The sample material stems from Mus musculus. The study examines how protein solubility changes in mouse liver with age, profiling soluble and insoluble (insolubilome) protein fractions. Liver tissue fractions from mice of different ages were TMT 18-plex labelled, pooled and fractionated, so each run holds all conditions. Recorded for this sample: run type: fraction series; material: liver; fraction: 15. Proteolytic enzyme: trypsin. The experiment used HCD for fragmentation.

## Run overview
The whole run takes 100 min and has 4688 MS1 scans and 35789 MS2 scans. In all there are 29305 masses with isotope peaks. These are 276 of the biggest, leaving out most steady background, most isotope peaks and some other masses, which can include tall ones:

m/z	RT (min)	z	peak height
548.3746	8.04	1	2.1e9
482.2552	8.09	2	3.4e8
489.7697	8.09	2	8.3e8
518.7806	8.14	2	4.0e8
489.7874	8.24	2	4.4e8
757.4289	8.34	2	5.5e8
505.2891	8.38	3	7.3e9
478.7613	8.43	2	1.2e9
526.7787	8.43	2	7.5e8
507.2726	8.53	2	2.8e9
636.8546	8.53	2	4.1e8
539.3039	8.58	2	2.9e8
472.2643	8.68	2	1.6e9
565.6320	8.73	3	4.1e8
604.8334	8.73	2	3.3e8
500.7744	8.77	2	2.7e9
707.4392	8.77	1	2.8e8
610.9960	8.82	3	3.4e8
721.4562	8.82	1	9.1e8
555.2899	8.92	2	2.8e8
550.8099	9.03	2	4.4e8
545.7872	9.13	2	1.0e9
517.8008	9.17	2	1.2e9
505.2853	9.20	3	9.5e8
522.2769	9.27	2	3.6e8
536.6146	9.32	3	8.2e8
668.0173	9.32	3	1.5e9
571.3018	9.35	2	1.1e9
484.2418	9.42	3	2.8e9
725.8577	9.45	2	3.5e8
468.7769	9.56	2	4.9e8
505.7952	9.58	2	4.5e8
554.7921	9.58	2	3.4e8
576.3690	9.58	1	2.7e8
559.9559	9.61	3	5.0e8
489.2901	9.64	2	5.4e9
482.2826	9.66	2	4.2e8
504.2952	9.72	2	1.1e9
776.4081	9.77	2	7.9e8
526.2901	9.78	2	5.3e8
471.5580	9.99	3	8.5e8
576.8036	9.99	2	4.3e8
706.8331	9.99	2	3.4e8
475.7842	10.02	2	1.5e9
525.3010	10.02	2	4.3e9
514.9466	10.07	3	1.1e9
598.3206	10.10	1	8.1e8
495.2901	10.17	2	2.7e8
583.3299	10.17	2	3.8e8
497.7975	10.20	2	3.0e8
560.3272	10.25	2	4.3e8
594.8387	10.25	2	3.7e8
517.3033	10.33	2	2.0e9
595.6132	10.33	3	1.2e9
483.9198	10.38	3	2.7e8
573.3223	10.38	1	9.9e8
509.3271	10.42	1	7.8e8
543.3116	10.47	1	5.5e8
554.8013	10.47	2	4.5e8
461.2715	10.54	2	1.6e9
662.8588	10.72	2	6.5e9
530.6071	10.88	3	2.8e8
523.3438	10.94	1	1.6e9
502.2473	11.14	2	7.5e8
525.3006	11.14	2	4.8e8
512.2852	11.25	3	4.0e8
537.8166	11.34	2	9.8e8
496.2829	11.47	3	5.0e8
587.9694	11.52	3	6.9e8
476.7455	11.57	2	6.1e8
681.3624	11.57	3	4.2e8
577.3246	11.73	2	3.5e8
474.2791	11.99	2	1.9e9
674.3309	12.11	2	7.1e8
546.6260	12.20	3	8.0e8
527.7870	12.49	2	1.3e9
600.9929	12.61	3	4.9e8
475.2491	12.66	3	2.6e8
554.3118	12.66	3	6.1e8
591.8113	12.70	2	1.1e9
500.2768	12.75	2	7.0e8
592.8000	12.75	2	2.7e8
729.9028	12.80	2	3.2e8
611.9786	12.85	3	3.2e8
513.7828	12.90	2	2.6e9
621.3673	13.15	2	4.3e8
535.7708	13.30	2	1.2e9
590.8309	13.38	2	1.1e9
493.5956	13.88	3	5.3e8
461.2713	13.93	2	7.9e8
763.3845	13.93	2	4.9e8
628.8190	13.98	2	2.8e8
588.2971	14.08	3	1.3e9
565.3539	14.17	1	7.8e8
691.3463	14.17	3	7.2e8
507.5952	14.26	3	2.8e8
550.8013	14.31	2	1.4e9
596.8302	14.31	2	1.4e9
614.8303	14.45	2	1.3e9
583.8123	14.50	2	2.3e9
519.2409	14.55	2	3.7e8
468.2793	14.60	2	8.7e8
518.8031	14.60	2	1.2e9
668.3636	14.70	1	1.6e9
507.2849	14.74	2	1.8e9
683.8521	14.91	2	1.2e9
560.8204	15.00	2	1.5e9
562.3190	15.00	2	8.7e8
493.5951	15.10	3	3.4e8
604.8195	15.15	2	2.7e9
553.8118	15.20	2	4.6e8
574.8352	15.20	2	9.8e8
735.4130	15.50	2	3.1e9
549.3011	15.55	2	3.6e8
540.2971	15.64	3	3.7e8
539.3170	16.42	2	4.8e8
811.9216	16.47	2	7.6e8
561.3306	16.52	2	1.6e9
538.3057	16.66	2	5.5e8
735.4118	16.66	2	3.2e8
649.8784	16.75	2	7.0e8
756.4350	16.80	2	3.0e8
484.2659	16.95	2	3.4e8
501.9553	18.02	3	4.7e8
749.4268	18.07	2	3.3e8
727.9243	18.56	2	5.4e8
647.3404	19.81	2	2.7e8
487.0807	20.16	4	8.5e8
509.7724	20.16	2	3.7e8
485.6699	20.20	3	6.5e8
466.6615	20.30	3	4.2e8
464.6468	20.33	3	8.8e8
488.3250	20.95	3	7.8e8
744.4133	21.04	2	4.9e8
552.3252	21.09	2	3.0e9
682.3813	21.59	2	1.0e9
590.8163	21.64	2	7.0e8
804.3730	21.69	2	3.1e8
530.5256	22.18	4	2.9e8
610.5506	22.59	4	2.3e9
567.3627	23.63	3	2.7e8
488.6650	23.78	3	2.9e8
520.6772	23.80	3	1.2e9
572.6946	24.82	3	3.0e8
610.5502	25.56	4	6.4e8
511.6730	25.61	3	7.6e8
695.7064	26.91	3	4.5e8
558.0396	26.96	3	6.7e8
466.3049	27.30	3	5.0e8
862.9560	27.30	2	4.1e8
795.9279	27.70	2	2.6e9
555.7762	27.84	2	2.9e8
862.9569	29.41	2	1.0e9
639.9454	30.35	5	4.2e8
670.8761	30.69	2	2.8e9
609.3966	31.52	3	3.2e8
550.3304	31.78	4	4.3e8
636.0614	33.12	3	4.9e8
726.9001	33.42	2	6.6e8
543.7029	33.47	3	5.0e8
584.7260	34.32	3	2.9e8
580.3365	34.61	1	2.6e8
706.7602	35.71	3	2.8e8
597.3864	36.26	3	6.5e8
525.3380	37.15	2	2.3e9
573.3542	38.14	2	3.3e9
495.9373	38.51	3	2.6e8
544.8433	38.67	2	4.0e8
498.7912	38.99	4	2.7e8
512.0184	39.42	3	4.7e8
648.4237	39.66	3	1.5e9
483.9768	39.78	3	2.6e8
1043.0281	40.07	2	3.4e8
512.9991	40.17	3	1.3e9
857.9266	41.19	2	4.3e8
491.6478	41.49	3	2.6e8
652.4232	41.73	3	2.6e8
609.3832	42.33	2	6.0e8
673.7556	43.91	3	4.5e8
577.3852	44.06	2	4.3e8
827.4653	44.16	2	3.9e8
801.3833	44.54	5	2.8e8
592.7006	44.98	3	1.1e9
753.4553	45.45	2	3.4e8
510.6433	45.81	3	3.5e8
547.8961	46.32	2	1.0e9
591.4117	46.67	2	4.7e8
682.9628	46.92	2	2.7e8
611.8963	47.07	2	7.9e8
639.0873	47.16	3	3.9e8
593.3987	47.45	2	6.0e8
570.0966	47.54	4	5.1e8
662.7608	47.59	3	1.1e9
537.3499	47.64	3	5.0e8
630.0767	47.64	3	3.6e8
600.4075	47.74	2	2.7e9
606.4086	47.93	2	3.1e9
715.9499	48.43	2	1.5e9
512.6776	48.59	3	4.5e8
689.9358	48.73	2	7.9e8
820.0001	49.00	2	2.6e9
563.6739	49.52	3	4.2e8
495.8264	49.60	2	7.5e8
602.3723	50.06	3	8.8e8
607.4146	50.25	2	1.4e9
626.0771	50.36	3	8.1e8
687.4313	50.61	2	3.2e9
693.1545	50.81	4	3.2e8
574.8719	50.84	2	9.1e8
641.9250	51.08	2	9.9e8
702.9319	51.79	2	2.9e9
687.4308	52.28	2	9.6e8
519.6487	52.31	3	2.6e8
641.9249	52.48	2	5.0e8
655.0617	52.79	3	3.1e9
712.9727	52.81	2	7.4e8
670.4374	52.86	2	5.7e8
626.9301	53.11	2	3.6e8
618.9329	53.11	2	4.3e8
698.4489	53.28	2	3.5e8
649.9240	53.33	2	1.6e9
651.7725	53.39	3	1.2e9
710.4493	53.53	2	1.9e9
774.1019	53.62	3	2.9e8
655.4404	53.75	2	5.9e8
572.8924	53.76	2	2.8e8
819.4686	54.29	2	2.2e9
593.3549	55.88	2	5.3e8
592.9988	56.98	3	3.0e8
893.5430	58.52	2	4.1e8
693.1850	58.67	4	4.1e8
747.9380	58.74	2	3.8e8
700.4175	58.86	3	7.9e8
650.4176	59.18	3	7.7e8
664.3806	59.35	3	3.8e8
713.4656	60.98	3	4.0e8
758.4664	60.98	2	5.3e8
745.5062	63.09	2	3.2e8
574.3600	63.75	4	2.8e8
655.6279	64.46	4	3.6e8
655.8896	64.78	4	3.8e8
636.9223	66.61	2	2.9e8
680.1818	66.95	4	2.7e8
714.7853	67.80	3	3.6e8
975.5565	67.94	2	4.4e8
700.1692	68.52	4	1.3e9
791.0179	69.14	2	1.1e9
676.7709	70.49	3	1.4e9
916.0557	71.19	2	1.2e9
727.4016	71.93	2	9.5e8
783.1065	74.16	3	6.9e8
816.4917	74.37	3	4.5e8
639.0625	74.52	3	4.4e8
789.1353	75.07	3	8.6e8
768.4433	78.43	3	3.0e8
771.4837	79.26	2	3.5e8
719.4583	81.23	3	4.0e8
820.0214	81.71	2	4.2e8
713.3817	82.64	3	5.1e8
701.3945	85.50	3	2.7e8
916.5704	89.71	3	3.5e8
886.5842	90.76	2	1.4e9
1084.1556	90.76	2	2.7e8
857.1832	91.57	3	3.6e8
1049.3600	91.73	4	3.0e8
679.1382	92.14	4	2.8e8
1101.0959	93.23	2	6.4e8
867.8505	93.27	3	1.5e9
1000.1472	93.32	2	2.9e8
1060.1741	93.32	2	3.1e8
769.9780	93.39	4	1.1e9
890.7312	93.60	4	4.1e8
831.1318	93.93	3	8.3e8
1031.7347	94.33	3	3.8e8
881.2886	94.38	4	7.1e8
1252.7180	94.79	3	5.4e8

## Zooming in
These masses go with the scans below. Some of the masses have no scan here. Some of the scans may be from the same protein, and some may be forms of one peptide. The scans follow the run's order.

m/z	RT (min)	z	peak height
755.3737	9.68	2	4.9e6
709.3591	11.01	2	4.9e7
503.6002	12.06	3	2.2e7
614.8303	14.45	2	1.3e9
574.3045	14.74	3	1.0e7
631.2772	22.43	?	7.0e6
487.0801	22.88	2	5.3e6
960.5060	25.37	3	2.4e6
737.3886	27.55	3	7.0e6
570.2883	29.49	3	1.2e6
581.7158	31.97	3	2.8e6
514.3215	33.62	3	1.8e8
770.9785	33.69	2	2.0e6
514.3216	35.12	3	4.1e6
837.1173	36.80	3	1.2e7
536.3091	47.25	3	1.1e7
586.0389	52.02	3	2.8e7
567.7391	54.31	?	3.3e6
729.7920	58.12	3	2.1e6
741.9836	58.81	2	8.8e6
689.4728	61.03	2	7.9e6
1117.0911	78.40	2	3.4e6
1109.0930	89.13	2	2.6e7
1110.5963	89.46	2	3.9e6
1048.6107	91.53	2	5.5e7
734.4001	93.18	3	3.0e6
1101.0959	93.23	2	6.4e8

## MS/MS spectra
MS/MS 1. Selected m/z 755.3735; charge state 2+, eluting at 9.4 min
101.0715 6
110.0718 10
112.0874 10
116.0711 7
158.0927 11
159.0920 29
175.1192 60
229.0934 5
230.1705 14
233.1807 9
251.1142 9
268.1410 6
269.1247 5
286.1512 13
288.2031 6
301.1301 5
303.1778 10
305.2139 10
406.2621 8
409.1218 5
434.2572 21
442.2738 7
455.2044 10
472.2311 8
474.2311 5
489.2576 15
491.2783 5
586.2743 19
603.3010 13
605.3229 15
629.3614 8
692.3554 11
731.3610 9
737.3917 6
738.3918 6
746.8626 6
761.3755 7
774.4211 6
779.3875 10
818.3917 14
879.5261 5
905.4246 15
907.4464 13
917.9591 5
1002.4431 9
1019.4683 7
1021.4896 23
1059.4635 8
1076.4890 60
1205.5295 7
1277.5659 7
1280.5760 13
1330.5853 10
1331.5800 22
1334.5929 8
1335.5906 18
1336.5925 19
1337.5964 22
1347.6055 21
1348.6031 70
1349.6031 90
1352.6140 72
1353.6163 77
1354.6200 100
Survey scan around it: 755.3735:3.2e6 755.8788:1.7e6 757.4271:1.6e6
Peaks accounted for:
y1: 175.12
y2: 303.18
y3: 489.26
y4: 603.30
y5: 731.36
y6: 818.39
y7: 905.42
y8: 1019.47
y9: 1076.49
b1: 434.26
b2: 491.28
b3: 605.32
b4: 692.36
b5: 779.39
b6: 907.45
b7: 1021.49
y1-NH3: 158.09
y2-NH3: 286.15
y3-NH3: 472.23
y4-NH3: 586.27
y8-NH3: 1002.44
y9-NH3: 1059.46
b5-H2O: 761.38
a1: 406.26
precursor-NH3(2+): 746.86
imm. Q: 101.07
imm. R-NH3: 112.09
imm. W: 159.09
cleaved tag: 305.21
Possible identities:
1. (+304.21)-EGNSSQNWQR, probability 0.99

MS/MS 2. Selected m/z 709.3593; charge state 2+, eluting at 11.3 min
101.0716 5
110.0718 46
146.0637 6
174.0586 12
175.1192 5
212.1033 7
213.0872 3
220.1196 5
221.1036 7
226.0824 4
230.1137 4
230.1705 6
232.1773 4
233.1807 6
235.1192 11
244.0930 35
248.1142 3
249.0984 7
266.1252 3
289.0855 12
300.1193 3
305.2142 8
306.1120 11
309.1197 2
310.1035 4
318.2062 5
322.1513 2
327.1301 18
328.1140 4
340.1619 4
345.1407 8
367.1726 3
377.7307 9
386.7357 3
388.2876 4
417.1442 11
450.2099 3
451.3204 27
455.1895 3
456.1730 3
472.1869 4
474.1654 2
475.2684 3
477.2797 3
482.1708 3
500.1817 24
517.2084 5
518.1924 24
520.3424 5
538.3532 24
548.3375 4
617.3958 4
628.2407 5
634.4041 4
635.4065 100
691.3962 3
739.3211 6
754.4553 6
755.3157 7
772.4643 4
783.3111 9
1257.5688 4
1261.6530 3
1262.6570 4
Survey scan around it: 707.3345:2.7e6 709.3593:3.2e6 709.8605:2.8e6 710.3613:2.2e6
Peaks accounted for:
y1: 451.32
y2: 538.35
y3: 635.41
y4: 772.46
y4(2+): 386.74
b1: 174.06
b2: 289.09
b3: 417.14
b4: 518.19
b6: 783.31
y2-H2O: 520.34
y3-H2O: 617.40
y4-H2O: 754.46
y4-H2O(2+): 377.73
b4-H2O: 500.18
b5-H2O: 628.24
a1: 146.06
a6: 755.32
int(QT-H2O): 212.10
int(QT): 230.11
int(HP): 235.12
int(DQ): 244.09
int(QH): 266.13
int(HPS): 322.15
int(DQT-H2O): 327.13
int(DQT): 345.14
int(TQH): 367.17
int(QHPS): 450.21
imm. Q: 101.07
imm. H: 110.07
cleaved tag: 305.21
Possible identities:
1. (+42.01)-MDQTQHPSK(+304.21), probability 0.99

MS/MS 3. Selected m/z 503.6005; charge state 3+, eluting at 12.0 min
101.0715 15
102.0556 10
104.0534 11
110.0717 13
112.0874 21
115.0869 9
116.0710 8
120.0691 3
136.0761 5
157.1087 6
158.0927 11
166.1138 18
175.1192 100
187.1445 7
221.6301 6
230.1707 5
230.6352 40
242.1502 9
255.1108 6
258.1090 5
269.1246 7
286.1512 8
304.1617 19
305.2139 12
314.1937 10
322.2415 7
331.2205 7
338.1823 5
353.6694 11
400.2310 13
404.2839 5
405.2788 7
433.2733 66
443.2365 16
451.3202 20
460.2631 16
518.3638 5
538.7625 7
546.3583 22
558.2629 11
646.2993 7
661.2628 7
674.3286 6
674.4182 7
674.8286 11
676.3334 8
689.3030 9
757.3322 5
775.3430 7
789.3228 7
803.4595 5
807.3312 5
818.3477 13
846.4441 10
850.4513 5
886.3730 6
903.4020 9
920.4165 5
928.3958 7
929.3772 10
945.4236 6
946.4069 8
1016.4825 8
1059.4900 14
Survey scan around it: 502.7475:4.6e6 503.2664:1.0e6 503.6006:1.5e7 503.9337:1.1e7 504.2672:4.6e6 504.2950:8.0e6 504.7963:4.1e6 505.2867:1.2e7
Peaks accounted for:
y1: 175.12
y2: 331.22
y2(2+): 166.11
y3: 460.26
y3(2+): 230.64
y5(2+): 353.67
y8(2+): 538.76
b1: 433.27
b2: 546.36
b3: 674.42
b4: 803.46
y1-H2O: 157.11
y1-NH3: 158.09
y2-NH3: 314.19
y3-NH3: 443.24
y3-H2O(2+): 221.63
y4-NH3: 558.26
y5-NH3: 689.30
y6-NH3: 818.35
y7-H2O: 945.42
y7-NH3: 946.41
y8-NH3: 1059.49
a1: 405.28
a2: 518.36
int(LQ): 242.15
int(QE): 258.11
int(ER): 286.15
imm. Q: 101.07
imm. E: 102.06
imm. M: 104.05
imm. R-NH3: 112.09
cleaved tag: 305.21
Possible identities:
1. (+304.21)-QLQEMDERR, probability 0.99

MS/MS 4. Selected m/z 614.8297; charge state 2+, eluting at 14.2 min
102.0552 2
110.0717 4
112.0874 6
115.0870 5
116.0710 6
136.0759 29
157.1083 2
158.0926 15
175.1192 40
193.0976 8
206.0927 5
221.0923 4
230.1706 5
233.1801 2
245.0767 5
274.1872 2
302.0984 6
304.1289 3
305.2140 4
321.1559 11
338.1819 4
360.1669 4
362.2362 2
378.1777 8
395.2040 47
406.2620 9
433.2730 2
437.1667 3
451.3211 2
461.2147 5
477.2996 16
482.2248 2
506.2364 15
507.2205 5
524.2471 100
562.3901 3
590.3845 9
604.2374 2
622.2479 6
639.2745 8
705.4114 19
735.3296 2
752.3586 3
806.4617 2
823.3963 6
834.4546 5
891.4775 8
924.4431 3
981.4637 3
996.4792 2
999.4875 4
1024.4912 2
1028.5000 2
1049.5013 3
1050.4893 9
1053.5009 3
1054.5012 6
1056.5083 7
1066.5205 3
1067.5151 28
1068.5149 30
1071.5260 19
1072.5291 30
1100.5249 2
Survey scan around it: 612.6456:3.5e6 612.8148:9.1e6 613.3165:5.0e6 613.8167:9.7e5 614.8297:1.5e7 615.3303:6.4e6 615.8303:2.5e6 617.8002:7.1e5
Peaks accounted for:
y1: 175.12
y2: 338.18
y3: 395.20
y4: 524.25
y5: 639.27
y6: 752.36
y7: 823.40
b1: 406.26
b2: 477.30
b3: 590.38
b4: 705.41
b5: 834.45
b6: 891.48
y1-H2O: 157.11
y1-NH3: 158.09
y2-NH3: 321.16
y3-NH3: 378.18
y4-H2O: 506.24
y4-NH3: 507.22
y5-NH3: 622.25
y6-NH3: 735.33
a3: 562.39
a5: 806.46
int(GY-CO): 193.10
int(GY): 221.09
int(DE): 245.08
int(DEG): 302.10
imm. E: 102.06
imm. R-NH3: 112.09
imm. Y: 136.08
cleaved tag: 305.21
Possible identities:
1. (+304.21)-TAIDEGYR, probability 0.99

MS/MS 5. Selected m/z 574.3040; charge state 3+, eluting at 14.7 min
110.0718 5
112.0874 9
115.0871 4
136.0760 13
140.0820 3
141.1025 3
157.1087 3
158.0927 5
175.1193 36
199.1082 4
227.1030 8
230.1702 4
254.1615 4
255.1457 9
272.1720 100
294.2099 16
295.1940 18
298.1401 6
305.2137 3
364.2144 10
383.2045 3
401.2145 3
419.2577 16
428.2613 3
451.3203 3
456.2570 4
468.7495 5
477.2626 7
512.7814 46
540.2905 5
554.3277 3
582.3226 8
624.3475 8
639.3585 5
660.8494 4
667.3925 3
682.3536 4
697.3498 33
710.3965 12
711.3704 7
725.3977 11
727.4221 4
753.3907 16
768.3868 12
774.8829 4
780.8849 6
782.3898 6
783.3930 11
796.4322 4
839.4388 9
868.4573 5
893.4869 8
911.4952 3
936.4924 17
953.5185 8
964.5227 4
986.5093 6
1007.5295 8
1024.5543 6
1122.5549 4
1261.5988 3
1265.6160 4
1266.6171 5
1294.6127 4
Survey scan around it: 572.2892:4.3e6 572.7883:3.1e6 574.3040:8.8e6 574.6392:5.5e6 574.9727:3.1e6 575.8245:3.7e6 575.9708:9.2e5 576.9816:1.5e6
Peaks accounted for:
y1: 175.12
y2: 272.17
y3: 401.21
y6: 727.42
y6(2+): 364.21
y8: 953.52
y8(2+): 477.26
y9: 1024.55
y9(2+): 512.78
b1: 419.26
b2: 582.32
b3: 697.35
b4: 768.39
b9(2+): 660.85
y1-H2O: 157.11
y1-NH3: 158.09
y2-H2O: 254.16
y2-NH3: 255.15
y3-H2O: 383.20
y4-NH3: 540.29
y5-NH3: 639.36
y6-NH3: 710.40
y7-NH3: 839.44
y8-NH3: 936.49
y8-NH3(2+): 468.75
y9-NH3: 1007.53
y10-NH3: 1122.55
a2: 554.33
int(PE-CO): 199.11
int(PE): 227.10
int(APE): 298.14
int(EAVR): 456.26
int(PEAVRE): 682.35
imm. R-NH3: 112.09
imm. Y: 136.08
cleaved tag: 305.21
Possible identities:
1. (+304.21)-NYDAPEAVREPR, probability 0.99

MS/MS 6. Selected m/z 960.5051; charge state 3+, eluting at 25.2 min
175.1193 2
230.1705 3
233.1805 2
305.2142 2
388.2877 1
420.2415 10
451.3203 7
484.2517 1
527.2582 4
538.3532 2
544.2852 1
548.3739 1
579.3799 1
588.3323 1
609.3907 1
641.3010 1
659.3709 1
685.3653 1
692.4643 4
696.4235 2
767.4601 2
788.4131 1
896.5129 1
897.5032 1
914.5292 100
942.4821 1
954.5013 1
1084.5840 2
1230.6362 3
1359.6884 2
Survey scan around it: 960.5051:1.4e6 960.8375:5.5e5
Peaks accounted for:
y1: 451.32
y2: 538.35
y3: 609.39
y4: 696.42
y5: 767.46
y8: 1084.58
y18(2+): 1230.64
b1: 420.24
b3: 588.33
b4: 659.37
b5: 788.41
precursor-H2O(3+): 954.50
cleaved tag: 305.21
Possible identities:
1. (+304.21)-DPAAETESK(+304.21)EESTEASASK(+304.21), probability 0.99

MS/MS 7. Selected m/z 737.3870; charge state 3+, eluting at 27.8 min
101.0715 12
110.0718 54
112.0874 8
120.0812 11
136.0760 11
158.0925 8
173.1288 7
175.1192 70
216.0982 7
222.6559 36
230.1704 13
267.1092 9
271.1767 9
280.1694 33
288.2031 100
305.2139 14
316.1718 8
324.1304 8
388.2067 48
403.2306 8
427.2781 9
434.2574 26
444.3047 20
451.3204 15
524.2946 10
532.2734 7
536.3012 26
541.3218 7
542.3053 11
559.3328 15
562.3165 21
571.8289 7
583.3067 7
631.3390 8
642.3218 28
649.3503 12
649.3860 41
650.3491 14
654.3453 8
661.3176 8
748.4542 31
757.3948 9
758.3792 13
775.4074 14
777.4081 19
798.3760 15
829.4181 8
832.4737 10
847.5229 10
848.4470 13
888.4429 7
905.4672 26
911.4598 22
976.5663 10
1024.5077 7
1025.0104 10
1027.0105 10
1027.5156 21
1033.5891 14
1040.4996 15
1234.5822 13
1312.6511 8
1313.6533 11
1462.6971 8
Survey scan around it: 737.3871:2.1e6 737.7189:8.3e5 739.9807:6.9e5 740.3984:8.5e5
Peaks accounted for:
y1: 175.12
y2: 288.20
y3: 403.23
y4: 532.27
y5: 661.32
y6: 798.38
y7: 911.46
y8: 1040.50
y10: 1234.58
y12: 1462.70
b3: 536.30
b4: 649.39
b5: 748.45
b6: 847.52
b7: 976.57
b8: 1033.59
b10(2+): 650.35
y1-NH3: 158.09
y2-NH3: 271.18
y14-NH3(2+): 829.42
int(HE): 267.11
int(EGH): 324.13
imm. H: 110.07
imm. R-NH3: 112.09
cleaved tag: 305.21
Possible identities:
1. (+304.21)-SGSIVVEGHELHEEDIR, probability 0.99

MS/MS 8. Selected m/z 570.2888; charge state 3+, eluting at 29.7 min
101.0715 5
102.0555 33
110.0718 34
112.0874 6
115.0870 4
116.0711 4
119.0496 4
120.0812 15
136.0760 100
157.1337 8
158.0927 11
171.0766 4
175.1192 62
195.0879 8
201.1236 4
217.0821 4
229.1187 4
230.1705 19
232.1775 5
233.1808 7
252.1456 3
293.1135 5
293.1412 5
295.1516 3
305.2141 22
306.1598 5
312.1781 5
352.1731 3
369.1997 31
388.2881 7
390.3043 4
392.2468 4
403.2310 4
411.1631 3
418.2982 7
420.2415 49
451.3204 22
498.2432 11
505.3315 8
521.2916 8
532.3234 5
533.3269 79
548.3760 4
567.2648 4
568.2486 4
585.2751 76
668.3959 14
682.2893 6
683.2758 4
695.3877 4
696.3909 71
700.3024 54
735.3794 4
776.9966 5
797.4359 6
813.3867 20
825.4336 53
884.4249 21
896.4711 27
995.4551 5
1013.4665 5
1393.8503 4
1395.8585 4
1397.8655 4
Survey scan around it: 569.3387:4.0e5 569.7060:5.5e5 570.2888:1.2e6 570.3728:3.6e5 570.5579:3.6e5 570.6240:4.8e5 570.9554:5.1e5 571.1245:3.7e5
Peaks accounted for:
y1: 175.12
y2: 312.18
y3: 369.20
y4: 498.24
y5: 585.28
y5(2+): 293.14
y6: 700.30
y7: 813.39
y8: 884.42
y9: 1013.47
b1: 420.24
b2: 533.33
b3: 696.39
b4: 825.43
b5: 896.47
y1-NH3: 158.09
y2-NH3: 295.15
y3-NH3: 352.17
y5-H2O: 567.26
y5-NH3: 568.25
y6-H2O: 682.29
y6-NH3: 683.28
y9-H2O: 995.46
a1: 392.25
a2: 505.33
a3: 668.40
a4: 797.44
int(GH): 195.09
int(ID-CO): 201.12
int(SE): 217.08
int(ID): 229.12
int(YE): 293.11
int(SEGH): 411.16
imm. E: 102.06
imm. H: 110.07
imm. R-NH3: 112.09
imm. Y: 136.08
cleaved tag: 305.21
Possible identities:
1. (+304.21)-DLYEAIDSEGHR, probability 0.99

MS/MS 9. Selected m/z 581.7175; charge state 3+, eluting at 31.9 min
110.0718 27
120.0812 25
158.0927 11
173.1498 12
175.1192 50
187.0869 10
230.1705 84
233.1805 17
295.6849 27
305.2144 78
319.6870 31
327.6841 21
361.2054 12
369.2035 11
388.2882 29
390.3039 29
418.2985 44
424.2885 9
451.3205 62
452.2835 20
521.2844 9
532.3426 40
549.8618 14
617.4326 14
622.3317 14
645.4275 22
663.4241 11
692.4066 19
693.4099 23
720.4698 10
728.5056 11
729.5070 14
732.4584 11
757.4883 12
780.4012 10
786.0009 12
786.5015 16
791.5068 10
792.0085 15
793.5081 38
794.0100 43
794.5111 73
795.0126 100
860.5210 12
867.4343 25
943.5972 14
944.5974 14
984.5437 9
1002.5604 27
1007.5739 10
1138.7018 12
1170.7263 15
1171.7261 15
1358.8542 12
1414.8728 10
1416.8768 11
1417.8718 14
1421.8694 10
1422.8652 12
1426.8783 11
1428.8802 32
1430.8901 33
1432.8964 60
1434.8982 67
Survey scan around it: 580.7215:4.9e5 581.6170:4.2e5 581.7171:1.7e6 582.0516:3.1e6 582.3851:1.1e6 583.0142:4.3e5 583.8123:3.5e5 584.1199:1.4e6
Peaks accounted for:
y1: 451.32
y4(2+): 549.86
y6(2+): 663.42
b1: 418.30
b2: 532.34
b3: 645.43
b4: 732.46
b5: 860.52
a1: 390.30
a3: 617.43
cleaved tag: 305.21
Possible identities:
1. (+304.21)-INLSQK(+304.21)K(+304.21), probability 0.99

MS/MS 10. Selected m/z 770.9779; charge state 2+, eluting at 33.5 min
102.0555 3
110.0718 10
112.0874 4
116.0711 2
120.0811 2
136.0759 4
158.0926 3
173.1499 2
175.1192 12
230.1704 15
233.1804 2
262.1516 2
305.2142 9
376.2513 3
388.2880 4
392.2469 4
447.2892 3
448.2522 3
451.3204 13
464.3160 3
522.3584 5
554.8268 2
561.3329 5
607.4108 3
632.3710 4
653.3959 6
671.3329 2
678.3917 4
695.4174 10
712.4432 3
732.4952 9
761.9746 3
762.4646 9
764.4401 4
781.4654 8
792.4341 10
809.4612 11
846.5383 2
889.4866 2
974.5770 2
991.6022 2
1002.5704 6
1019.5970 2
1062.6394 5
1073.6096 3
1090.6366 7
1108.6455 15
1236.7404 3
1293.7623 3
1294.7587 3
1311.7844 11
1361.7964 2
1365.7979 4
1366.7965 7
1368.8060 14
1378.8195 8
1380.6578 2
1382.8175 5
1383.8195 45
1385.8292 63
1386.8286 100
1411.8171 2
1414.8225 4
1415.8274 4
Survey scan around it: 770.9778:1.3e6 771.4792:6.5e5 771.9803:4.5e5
Peaks accounted for:
y1: 451.32
y2: 522.36
y4: 732.50
y5: 846.54
b1: 392.25
b3: 695.42
b4: 809.46
b6: 1019.60
b7: 1090.64
b3-NH3: 678.39
b4-NH3: 792.43
b5-NH3: 889.49
b6-NH3: 1002.57
b7-NH3: 1073.61
a4: 781.47
a6: 991.60
a7: 1062.64
precursor-H2O(2+): 761.97
precursor-NH3(2+): 762.46
imm. R-NH3: 112.09
imm. F: 120.08
cleaved tag: 305.21
Possible identities:
1. (+304.21)-SFRNPLAK(+304.21), probability 0.99

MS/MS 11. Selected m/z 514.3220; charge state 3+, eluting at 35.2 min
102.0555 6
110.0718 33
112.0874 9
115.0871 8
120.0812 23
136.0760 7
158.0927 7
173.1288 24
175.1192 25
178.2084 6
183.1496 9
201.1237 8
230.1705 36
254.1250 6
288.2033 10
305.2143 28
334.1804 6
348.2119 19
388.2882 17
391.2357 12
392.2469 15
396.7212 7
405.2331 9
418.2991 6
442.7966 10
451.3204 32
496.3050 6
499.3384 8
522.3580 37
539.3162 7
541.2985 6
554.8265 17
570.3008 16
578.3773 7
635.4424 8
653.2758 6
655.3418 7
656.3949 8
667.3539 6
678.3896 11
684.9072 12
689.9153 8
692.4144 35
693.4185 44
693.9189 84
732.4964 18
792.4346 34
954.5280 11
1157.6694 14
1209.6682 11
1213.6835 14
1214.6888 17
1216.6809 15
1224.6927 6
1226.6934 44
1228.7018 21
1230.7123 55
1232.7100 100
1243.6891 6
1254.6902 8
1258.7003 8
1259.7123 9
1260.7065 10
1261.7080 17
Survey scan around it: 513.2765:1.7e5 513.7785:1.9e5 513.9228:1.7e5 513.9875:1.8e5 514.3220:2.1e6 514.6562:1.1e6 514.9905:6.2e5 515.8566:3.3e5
Same neutral mass as scan 10, in a different charge state, but 2 min later. Shared peaks include scan 10's b1, y1, y2 and y4.
Peaks accounted for:
y1: 451.32
y2: 522.36
y3: 635.44
y4: 732.50
b1: 392.25
b2: 539.32
b3(2+): 348.21
b4(2+): 405.23
b3-NH3: 678.39
b4-NH3: 792.43
b4-NH3(2+): 396.72
imm. R-NH3: 112.09
imm. F: 120.08
cleaved tag: 305.21
Possible identities:
1. (+304.21)-SFRNPLAK(+304.21), probability 0.99

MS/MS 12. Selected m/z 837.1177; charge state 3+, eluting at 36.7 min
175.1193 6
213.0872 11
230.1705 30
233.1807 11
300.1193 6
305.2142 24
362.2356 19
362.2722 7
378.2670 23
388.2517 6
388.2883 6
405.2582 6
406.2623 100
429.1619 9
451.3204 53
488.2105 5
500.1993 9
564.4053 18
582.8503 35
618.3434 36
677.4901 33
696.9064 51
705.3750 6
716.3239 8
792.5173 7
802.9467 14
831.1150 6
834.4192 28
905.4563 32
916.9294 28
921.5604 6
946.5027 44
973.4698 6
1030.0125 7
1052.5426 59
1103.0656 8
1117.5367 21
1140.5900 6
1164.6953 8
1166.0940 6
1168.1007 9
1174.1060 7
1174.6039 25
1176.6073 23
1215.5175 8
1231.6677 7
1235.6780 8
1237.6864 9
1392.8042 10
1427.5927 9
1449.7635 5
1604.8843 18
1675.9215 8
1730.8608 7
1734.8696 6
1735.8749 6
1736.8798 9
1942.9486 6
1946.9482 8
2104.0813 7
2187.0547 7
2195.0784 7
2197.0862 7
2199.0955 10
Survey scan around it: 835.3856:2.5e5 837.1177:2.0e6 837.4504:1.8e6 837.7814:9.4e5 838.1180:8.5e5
Peaks accounted for:
y1: 451.32
y2: 564.41
y3: 677.49
y4: 792.52
y5: 921.56
y7: 1164.70
y7(2+): 582.85
y9: 1392.80
y9(2+): 696.91
y11: 1604.88
y11(2+): 802.95
y12: 1675.92
y14(2+): 946.50
y16: 2104.08
y16(2+): 1052.54
b1: 406.26
b3: 618.34
b4: 705.38
b5: 834.42
b6: 905.46
b8: 1117.54
b14(2+): 916.93
b15(2+): 973.47
b16(2+): 1030.01
y4-NH3(2+): 388.25
a1: 378.27
precursor-H2O(3+): 831.12
int(PD): 213.09
int(PDS): 300.12
int(PDSE): 429.16
int(SRED): 488.21
int(PDSEA): 500.20
cleaved tag: 305.21
Possible identities:
1. (+304.21)-TPDSEAPDVESREDLIK(+304.21), probability 0.99

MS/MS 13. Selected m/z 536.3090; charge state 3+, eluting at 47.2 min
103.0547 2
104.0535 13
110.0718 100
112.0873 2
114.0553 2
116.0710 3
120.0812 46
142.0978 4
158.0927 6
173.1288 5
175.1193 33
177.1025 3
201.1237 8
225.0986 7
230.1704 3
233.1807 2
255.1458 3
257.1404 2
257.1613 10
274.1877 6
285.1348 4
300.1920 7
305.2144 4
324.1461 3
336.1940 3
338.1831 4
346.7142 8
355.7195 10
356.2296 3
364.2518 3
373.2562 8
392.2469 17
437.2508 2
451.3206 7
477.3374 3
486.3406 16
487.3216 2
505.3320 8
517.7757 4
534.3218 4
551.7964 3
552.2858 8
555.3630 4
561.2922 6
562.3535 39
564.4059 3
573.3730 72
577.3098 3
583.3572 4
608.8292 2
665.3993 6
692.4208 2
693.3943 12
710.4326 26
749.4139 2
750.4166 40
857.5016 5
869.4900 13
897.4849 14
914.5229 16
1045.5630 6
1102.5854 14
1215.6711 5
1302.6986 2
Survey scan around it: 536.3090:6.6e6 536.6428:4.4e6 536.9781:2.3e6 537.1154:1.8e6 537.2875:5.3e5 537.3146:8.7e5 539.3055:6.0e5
Peaks accounted for:
y1: 175.12
y2: 274.19
y3: 373.26
y4: 486.34
y5: 573.37
y6: 710.43
y6(2+): 355.72
y7: 857.50
y8: 914.52
y9: 1045.56
y10: 1102.59
y10(2+): 551.80
y11: 1215.67
b1: 392.25
b2: 505.33
b3: 562.35
b4: 693.39
b5: 750.42
b6: 897.48
b7(2+): 517.78
b8(2+): 561.29
y1-NH3: 158.09
y2-NH3: 257.16
y3-NH3: 356.23
y5-H2O: 555.36
y6-H2O: 692.42
y6-H2O(2+): 346.71
b2-H2O: 487.32
b8-H2O(2+): 552.29
b9-H2O(2+): 608.83
a1: 364.25
a2: 477.34
a4: 665.40
a6: 869.49
int(SL-CO): 173.13
int(SL): 201.12
int(HS): 225.10
int(FH-CO): 257.14
int(FH): 285.13
int(SLV): 300.19
int(HSL): 338.18
int(HSLV): 437.25
imm. M: 104.05
imm. H: 110.07
imm. R-NH3: 112.09
imm. F: 120.08
cleaved tag: 305.21
Possible identities:
1. (+304.21)-SLGMGFHSLVVR, probability 0.99

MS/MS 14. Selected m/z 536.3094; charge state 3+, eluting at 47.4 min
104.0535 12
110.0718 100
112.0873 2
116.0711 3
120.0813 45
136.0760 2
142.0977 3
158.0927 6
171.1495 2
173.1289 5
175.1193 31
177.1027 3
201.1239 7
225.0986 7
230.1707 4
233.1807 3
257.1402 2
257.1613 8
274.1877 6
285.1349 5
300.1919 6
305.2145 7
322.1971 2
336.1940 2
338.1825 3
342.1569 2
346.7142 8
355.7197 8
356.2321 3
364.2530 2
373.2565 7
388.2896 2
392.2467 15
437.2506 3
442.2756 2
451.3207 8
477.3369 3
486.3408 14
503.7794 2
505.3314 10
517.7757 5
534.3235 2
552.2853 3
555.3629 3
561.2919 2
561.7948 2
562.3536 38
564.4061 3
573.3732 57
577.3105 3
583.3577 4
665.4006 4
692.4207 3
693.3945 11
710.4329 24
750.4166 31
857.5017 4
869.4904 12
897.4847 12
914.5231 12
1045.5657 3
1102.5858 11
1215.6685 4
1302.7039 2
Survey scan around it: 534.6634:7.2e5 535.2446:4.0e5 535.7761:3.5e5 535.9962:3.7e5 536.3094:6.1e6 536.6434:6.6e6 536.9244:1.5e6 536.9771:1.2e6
Same precursor as scan 13 and at about the same time. Recurring here: scan 13's y5, y6, y6(2+), y7, y8, y9, y10 and y11.
Peaks accounted for:
y1: 175.12
y2: 274.19
y3: 373.26
y4: 486.34
y5: 573.37
y6: 710.43
y6(2+): 355.72
y7: 857.50
y8: 914.52
y9: 1045.57
y10: 1102.59
y11: 1215.67
b1: 392.25
b2: 505.33
b3: 562.35
b4: 693.39
b5: 750.42
b6: 897.48
b7(2+): 517.78
b8(2+): 561.29
y1-NH3: 158.09
y2-NH3: 257.16
y3-NH3: 356.23
y5-H2O: 555.36
y6-H2O: 692.42
y6-H2O(2+): 346.71
b8-H2O(2+): 552.29
a1: 364.25
a2: 477.34
a4: 665.40
a6: 869.49
int(SL-CO): 173.13
int(SL): 201.12
int(HS): 225.10
int(FH-CO): 257.14
int(FH): 285.13
int(SLV): 300.19
int(HSL): 338.18
int(GFH): 342.16
int(HSLV): 437.25
imm. M: 104.05
imm. H: 110.07
imm. R-NH3: 112.09
imm. F: 120.08
cleaved tag: 305.21
b8(2+) isotope: 561.79
Possible identities:
1. (+304.21)-SLGMGFHSLVVR, probability 0.99

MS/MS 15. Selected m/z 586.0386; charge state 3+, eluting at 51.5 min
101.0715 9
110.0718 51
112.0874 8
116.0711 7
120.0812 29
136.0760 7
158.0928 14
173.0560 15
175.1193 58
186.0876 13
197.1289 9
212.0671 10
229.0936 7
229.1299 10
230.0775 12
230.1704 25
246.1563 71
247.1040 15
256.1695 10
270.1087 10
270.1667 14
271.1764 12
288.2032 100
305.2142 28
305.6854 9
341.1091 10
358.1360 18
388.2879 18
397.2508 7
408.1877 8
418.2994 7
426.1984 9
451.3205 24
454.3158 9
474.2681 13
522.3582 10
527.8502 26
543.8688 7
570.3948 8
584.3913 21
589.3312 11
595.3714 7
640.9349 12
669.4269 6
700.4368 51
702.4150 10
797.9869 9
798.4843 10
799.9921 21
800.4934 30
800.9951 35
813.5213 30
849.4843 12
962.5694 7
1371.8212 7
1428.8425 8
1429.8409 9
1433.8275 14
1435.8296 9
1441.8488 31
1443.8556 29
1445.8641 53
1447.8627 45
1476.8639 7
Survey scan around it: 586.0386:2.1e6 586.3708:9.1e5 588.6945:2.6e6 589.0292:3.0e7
Peaks accounted for:
y1: 175.12
y2: 246.16
y5: 589.33
y6: 702.42
y7: 849.48
y8: 962.57
b3(2+): 454.32
b4(2+): 527.85
b5(2+): 584.39
b6(2+): 640.93
y1-NH3: 158.09
y2-NH3: 229.13
imm. R-NH3: 112.09
imm. F: 120.08
cleaved tag: 305.21
Possible identities:
1. (+304.21)-GK(+304.21)LFILTEAR, probability 0.99

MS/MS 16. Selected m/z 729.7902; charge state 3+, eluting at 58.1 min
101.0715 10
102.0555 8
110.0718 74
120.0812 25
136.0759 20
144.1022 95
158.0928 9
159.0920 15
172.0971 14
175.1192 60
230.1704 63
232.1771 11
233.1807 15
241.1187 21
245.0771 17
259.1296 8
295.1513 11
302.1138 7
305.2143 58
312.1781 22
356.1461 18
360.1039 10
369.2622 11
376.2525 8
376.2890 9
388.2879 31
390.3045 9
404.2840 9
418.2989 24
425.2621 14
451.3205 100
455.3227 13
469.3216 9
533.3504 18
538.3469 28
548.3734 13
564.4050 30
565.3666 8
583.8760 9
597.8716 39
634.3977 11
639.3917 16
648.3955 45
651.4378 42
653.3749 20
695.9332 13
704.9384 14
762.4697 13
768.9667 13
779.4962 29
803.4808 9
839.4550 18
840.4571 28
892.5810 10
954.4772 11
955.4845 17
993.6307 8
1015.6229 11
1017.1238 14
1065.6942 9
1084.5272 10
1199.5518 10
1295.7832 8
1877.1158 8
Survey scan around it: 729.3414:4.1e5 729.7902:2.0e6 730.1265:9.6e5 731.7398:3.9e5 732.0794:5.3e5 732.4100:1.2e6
Peaks accounted for:
y1: 451.32
y2: 564.41
y3: 651.44
y4: 779.50
y5: 892.58
y6: 993.63
b1(2+): 369.26
b3(2+): 469.32
b4: 1065.69
b4(2+): 533.35
b5(2+): 597.87
b6: 1295.78
b6(2+): 648.40
b7(2+): 704.94
b8(2+): 768.97
y4-NH3: 762.47
b6-H2O(2+): 639.39
b7-H2O(2+): 695.93
b9-H2O(2+): 803.48
imm. Q: 101.07
imm. E: 102.06
cleaved tag: 305.21
Possible identities:
1. (+304.21)-K(+304.21)SLQETIQSLK(+304.21), probability 0.99

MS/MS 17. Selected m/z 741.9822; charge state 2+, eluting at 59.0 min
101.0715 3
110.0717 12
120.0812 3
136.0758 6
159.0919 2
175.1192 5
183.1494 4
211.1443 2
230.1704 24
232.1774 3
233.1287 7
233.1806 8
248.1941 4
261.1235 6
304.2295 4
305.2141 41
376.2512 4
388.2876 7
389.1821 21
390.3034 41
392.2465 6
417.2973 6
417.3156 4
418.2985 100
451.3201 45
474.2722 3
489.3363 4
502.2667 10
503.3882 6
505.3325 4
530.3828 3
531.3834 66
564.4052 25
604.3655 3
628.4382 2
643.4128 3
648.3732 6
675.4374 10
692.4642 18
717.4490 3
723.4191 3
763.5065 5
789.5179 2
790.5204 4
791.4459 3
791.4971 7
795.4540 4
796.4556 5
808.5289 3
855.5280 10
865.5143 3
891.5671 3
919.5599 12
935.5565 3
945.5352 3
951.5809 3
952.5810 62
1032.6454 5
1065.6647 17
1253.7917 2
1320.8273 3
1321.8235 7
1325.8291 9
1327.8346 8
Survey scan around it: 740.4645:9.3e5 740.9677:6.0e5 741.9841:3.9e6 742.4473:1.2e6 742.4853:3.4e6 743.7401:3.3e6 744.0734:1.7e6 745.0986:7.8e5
Peaks accounted for:
y1: 451.32
y2: 564.41
y3: 692.46
y4: 855.53
y5: 952.58
y6: 1065.66
b1: 418.30
b2: 531.38
b3: 628.44
b4: 791.50
b5: 919.56
b6: 1032.65
y3-NH3: 675.44
y5-NH3: 935.56
a1: 390.30
a2: 503.39
a4: 763.51
a5: 891.57
int(LP-CO): 183.15
int(LP): 211.14
int(PY-CO): 233.13
int(PY): 261.12
int(PYQ): 389.18
int(LPYQ): 502.27
imm. Q: 101.07
imm. Y: 136.08
cleaved tag: 305.21
Possible identities:
1. (+304.21)-ILPYQLK(+304.21), probability 0.99

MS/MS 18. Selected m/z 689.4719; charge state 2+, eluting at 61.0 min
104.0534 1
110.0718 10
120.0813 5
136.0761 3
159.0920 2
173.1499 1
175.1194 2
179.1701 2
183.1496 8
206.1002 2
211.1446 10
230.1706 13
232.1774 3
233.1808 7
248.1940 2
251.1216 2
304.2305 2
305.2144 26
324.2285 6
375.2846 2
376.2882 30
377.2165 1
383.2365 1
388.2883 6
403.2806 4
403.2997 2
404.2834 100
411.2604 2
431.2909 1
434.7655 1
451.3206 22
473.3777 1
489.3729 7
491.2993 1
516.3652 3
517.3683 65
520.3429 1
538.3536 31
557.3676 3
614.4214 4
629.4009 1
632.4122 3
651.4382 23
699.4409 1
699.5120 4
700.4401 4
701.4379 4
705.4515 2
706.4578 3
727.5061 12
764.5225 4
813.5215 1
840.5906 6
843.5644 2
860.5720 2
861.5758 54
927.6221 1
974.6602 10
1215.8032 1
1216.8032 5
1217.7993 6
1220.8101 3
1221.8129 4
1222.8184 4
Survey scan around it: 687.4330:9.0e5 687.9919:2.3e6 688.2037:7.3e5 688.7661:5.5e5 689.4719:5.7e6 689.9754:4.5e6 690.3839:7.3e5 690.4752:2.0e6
Peaks accounted for:
y1: 451.32
y2: 538.35
y3: 651.44
y4: 764.52
y5: 861.58
y5(2+): 431.29
y6: 974.66
b1: 404.28
b2: 517.37
b3: 614.42
b4: 727.51
b5: 840.59
b6: 927.62
y2-H2O: 520.34
y5-H2O: 843.56
a1: 376.29
a2: 489.37
a4: 699.51
int(IP-CO): 183.15
int(IP): 211.14
int(IPI): 324.23
int(PIIS): 411.26
cleaved tag: 305.21
Possible identities:
1. (+304.21)-VIPIISK(+304.21), probability 0.85
2. (+304.21)-VIPLLSK(+304.21), probability 0.15
I/L variants: identical fragment masses.

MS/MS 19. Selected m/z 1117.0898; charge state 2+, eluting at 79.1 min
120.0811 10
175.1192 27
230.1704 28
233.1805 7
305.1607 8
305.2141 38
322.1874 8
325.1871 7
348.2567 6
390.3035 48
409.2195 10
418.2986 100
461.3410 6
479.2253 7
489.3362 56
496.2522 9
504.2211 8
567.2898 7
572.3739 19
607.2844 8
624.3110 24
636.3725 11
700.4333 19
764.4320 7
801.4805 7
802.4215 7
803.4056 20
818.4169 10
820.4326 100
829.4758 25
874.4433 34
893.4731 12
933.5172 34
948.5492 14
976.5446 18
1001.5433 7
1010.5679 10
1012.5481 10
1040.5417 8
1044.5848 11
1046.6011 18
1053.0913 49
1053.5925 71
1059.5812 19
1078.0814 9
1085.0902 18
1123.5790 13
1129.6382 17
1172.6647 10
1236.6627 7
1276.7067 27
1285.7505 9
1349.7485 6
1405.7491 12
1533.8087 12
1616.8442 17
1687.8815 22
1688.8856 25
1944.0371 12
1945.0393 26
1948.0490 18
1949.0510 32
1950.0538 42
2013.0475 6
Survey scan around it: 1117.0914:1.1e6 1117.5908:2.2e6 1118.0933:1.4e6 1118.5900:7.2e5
Peaks accounted for:
y1: 175.12
y2: 322.19
y3: 409.22
y4: 496.25
y5: 567.29
y6: 624.31
y8: 820.43
y9: 933.52
y10: 1046.60
b1: 418.30
b2: 489.34
b3: 636.37
b4: 764.43
b5: 893.47
b6: 1040.54
y2-NH3: 305.16
y4-NH3: 479.23
y6-NH3: 607.28
y8-H2O: 802.42
y8-NH3: 803.41
y11-CH4SO: 1129.64
y12-CH4SO: 1276.71
y13-CH4SO: 1405.75
y14-CH4SO: 1533.81
b3-CH4SO: 572.37
b4-CH4SO: 700.43
b5-CH4SO: 829.48
b6-CH4SO: 976.54
b7-CH4SO: 1123.58
b8-CH4SO: 1236.66
b9-CH4SO: 1349.75
a1: 390.30
a2: 461.34
a6: 1012.55
precursor-CH4SO(2+): 1085.09
int(PVGA): 325.19
imm. F: 120.08
cleaved tag: 305.21
Possible identities:
1. (+304.21)-LAM(+15.99)QEFM(+15.99)ILPVGASSFR, probability 0.99

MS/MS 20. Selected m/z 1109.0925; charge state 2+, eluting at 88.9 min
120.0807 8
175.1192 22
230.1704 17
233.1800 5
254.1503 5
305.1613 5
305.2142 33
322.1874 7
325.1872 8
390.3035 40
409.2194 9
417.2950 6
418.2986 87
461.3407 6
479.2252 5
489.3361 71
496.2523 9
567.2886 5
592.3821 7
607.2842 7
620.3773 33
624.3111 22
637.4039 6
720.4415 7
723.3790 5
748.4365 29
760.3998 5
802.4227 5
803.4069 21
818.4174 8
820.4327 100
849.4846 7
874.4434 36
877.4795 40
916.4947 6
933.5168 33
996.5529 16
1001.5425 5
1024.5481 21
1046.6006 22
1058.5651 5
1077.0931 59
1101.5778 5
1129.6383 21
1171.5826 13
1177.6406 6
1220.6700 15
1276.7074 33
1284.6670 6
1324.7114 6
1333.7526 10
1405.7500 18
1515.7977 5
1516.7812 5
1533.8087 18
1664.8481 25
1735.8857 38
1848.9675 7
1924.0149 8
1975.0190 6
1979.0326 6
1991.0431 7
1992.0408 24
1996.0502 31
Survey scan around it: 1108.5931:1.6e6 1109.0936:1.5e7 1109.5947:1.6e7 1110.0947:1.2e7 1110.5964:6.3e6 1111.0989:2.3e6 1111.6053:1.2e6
Against scan 19, this peptide measures about 15.99 Da lighter. Recurring here: that scan's y2, y3, y4, y5, y6, y8, y9 and y10. Moved by the same mass: that scan's b3 to 620.38, b4 to 748.44, b5 to 877.48, b6 to 1024.55.
Peaks accounted for:
y1: 175.12
y2: 322.19
y3: 409.22
y4: 496.25
y5: 567.29
y6: 624.31
y7: 723.38
y8: 820.43
y9: 933.52
y10: 1046.60
b1: 418.30
b2: 489.34
b3: 620.38
b4: 748.44
b5: 877.48
b6: 1024.55
b7: 1171.58
b8: 1284.67
y2-NH3: 305.16
y4-NH3: 479.23
y6-NH3: 607.28
y8-H2O: 802.42
y8-NH3: 803.41
y9-NH3: 916.49
y11-CH4SO: 1129.64
y12-CH4SO: 1276.71
y13-CH4SO: 1405.75
y14-CH4SO: 1533.81
y15-CH4SO: 1664.85
y16-CH4SO: 1735.89
b8-CH4SO: 1220.67
b9-CH4SO: 1333.75
a1: 390.30
a2: 461.34
a3: 592.38
a4: 720.44
a5: 849.48
a6: 996.55
precursor-CH4SO(2+): 1077.09
int(PVG): 254.15
int(PVGA): 325.19
imm. F: 120.08
cleaved tag: 305.21
Possible identities:
1. (+304.21)-LAMQEFM(+15.99)ILPVGASSFR, probability 0.99

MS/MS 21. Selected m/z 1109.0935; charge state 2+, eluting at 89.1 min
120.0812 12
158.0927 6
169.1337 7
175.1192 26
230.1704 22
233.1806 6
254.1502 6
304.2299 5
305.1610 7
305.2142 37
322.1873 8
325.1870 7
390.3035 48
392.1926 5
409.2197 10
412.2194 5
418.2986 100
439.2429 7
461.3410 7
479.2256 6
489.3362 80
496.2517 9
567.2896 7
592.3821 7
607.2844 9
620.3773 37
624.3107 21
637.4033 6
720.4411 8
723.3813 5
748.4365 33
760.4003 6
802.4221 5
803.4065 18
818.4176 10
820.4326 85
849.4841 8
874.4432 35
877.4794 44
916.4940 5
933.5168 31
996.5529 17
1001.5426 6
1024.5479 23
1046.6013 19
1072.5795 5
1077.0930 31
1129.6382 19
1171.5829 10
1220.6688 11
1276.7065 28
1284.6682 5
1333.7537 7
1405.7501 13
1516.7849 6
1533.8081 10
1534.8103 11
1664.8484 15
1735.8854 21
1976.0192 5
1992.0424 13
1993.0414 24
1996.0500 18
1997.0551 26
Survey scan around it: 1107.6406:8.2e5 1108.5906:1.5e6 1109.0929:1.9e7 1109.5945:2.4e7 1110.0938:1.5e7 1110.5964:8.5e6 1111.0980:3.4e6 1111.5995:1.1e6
Same precursor as scan 20 and at about the same time. Shared peaks include that scan's y3, y4, y5, y6, y7, y8, y9 and y10.
Peaks accounted for:
y1: 175.12
y2: 322.19
y3: 409.22
y4: 496.25
y5: 567.29
y6: 624.31
y7: 723.38
y8: 820.43
y9: 933.52
y10: 1046.60
b1: 418.30
b2: 489.34
b3: 620.38
b4: 748.44
b5: 877.48
b6: 1024.55
b7: 1171.58
b8: 1284.67
y1-NH3: 158.09
y2-NH3: 305.16
y3-NH3: 392.19
y4-NH3: 479.23
y6-NH3: 607.28
y8-H2O: 802.42
y8-NH3: 803.41
y9-NH3: 916.49
y11-CH4SO: 1129.64
y12-CH4SO: 1276.71
y13-CH4SO: 1405.75
y14-CH4SO: 1533.81
y15-CH4SO: 1664.85
y16-CH4SO: 1735.89
b8-CH4SO: 1220.67
b9-CH4SO: 1333.75
a1: 390.30
a2: 461.34
a3: 592.38
a4: 720.44
a5: 849.48
a6: 996.55
precursor-CH4SO(2+): 1077.09
int(PVG): 254.15
int(PVGA): 325.19
int(PVGAS): 412.22
imm. F: 120.08
cleaved tag: 305.21
y14-CH4SO isotope: 1534.81
Possible identities:
1. (+304.21)-LAMQEFM(+15.99)ILPVGASSFR, probability 0.99

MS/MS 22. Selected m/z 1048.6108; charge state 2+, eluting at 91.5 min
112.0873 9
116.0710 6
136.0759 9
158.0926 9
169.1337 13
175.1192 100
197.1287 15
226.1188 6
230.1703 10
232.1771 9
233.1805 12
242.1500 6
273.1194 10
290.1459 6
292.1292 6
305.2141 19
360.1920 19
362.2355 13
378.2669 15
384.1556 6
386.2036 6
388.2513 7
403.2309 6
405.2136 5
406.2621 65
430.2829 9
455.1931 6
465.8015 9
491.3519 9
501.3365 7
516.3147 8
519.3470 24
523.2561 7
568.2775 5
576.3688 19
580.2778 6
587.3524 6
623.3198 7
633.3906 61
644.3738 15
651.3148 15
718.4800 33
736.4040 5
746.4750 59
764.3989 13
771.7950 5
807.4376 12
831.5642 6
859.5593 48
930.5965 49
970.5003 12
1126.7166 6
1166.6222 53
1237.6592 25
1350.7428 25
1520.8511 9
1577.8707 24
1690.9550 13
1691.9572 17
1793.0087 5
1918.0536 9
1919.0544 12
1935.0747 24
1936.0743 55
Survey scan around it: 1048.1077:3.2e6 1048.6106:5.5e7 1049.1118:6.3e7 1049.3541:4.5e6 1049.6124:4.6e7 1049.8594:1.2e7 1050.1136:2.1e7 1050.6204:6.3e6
Peaks accounted for:
y1: 175.12
y2: 290.15
y3: 403.23
y4: 516.31
y5: 587.35
y6: 644.37
y7: 807.44
y8: 970.50
y10: 1166.62
y11: 1237.66
y12: 1350.74
y14: 1520.85
y15: 1577.87
y16: 1690.96
b1: 406.26
b2: 519.35
b3: 576.37
b4: 633.39
b5: 746.48
b6: 859.56
b7: 930.60
b9: 1126.72
y1-NH3: 158.09
y2-NH3: 273.12
y3-NH3: 386.20
b2-H2O: 501.34
a1: 378.27
a2: 491.35
a5: 718.48
a6: 831.56
int(PV-CO): 169.13
int(PV): 197.13
int(GAL): 242.15
int(YGA): 292.13
int(PVY): 360.19
int(YYG): 384.16
int(YGAL): 405.21
int(YYGA): 455.19
int(PVYY): 523.26
int(PVYYG): 580.28
int(PVYYGA): 651.31
imm. R-NH3: 112.09
imm. Y: 136.08
cleaved tag: 305.21
y16 isotope: 1691.96
Possible identities:
1. (+304.21)-TLGGILAPVYYGALIDR, probability 0.99

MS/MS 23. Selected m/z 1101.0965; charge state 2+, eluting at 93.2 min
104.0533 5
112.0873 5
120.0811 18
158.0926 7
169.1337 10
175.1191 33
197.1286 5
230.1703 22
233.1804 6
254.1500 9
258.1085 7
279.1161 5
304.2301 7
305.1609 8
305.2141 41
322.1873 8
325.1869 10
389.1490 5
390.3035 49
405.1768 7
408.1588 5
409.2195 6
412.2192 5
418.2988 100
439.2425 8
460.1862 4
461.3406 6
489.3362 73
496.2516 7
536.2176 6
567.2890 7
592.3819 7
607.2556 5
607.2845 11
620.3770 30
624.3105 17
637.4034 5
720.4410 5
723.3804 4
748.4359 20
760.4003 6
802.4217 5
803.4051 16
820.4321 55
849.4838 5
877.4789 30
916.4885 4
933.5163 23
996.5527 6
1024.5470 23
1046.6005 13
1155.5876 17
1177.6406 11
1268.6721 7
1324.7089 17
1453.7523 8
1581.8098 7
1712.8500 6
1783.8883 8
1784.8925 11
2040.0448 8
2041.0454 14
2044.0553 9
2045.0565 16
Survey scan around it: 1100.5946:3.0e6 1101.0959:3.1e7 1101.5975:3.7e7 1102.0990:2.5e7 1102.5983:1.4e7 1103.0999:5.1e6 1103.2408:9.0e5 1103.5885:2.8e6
Compared with scan 20, this peptide measures about 15.99 Da lighter. Shared peaks include that scan's y3, y4, y5, y6, y7, y8, y9 and y10. Moved by the same mass: that scan's b7 to 1155.59, b8 to 1268.67.
Peaks accounted for:
y1: 175.12
y2: 322.19
y3: 409.22
y4: 496.25
y5: 567.29
y6: 624.31
y7: 723.38
y8: 820.43
y9: 933.52
y10: 1046.60
y11: 1177.64
y12: 1324.71
y13: 1453.75
y14: 1581.81
y15: 1712.85
y16: 1783.89
b1: 418.30
b2: 489.34
b3: 620.38
b4: 748.44
b5: 877.48
b6: 1024.55
b7: 1155.59
b8: 1268.67
y1-NH3: 158.09
y2-NH3: 305.16
y6-NH3: 607.28
y8-H2O: 802.42
y8-NH3: 803.41
y9-NH3: 916.49
a1: 390.30
a2: 461.34
a3: 592.38
a4: 720.44
a5: 849.48
a6: 996.55
int(PV-CO): 169.13
int(PV): 197.13
int(PVG): 254.15
int(QE): 258.11
int(FM): 279.12
int(PVGA): 325.19
int(MQE): 389.15
int(QEF): 405.18
int(EFM): 408.16
int(PVGAS): 412.22
int(AMQE): 460.19
int(MQEF): 536.22
imm. M: 104.05
imm. R-NH3: 112.09
imm. F: 120.08
cleaved tag: 305.21
y16 isotope: 1784.89
Possible identities:
1. (+304.21)-LAMQEFMILPVGASSFR, probability 0.99

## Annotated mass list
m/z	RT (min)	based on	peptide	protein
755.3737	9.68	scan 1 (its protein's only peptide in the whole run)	(+304.21)-EGNSSQNWQR	Nr3c1 (rests on one peptide)
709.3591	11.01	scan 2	(+42.01)-MDQTQHPSK(+304.21)	Slco1b2
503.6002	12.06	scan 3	(+304.21)-QLQEMDERR	Fnbp1l
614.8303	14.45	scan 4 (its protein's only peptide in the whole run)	(+304.21)-TAIDEGYR	Akr1d1 (rests on one peptide)
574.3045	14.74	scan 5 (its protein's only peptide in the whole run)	(+304.21)-NYDAPEAVREPR	Pla2g6 (rests on one peptide)
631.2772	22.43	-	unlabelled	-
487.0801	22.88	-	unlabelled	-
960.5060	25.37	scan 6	(+304.21)-DPAAETESK(+304.21)EESTEASASK(+304.21)	Hm13
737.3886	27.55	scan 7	(+304.21)-SGSIVVEGHELHEEDIR	Iars1
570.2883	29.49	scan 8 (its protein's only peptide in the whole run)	(+304.21)-DLYEAIDSEGHR	Smim8 (rests on one peptide)
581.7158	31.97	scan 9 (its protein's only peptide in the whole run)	(+304.21)-INLSQK(+304.21)K(+304.21)	Copb1 (rests on one peptide)
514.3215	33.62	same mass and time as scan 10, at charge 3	(+304.21)-SFRNPLAK(+304.21)	Eno1
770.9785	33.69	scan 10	(+304.21)-SFRNPLAK(+304.21)	Eno1
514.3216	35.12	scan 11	(+304.21)-SFRNPLAK(+304.21)	Eno1
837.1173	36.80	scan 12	(+304.21)-TPDSEAPDVESREDLIK(+304.21)	Ppp1r21
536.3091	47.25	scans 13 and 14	(+304.21)-SLGMGFHSLVVR	Slco1b2
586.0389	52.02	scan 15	(+304.21)-GK(+304.21)LFILTEAR	Iars1
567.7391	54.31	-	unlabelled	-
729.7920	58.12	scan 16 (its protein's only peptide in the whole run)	(+304.21)-K(+304.21)SLQETIQSLK(+304.21)	Tmem214 (rests on one peptide)
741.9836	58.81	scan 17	(+304.21)-ILPYQLK(+304.21)	Ppp1r21
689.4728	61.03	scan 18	(+304.21)-VIPIISK(+304.21)	Fnbp1l (or a close relative)
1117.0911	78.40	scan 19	(+304.21)-LAM(+15.99)QEFM(+15.99)ILPVGASSFR	Eno1
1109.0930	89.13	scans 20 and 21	(+304.21)-LAMQEFM(+15.99)ILPVGASSFR	Eno1
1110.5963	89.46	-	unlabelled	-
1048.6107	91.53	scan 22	(+304.21)-TLGGILAPVYYGALIDR	Slco1b2
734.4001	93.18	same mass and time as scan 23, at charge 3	(+304.21)-LAMQEFMILPVGASSFR	Eno1
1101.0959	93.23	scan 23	(+304.21)-LAMQEFMILPVGASSFR	Eno1

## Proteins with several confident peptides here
- Scans 2, 13, 14 and 22: 3 peptides of Solute carrier organic anion transporter family member 1B2 (Slco1b2, Q9JJL3). These scans cover residues 1-9 and 565-593 of its 689 residues.
- Scans 3 and 18: 2 peptides of Formin-binding protein 1-like (Fnbp1l, Q8K012). These scans cover residues 214-222 and 240-246 of its 605 residues. 1 of the peptides could also come from a close relative.
- Scans 7 and 15: 2 peptides of Isoleucine--tRNA ligase, cytoplasmic (Iars1, Q8BU30). These scans cover residues 253-262 and 930-946 of its 1262 residues.
- Scans 10, 11, 19, 20, 21 and 23: 2 peptides of Alpha-enolase (Eno1, P17182). These scans cover residues 163-179 and 427-434 of its 434 residues.
- Scans 12 and 17: 2 peptides of Protein phosphatase 1 regulatory subunit 21 (Ppp1r21, Q3TDD9). These scans cover residues 356-362 and 652-668 of its 780 residues.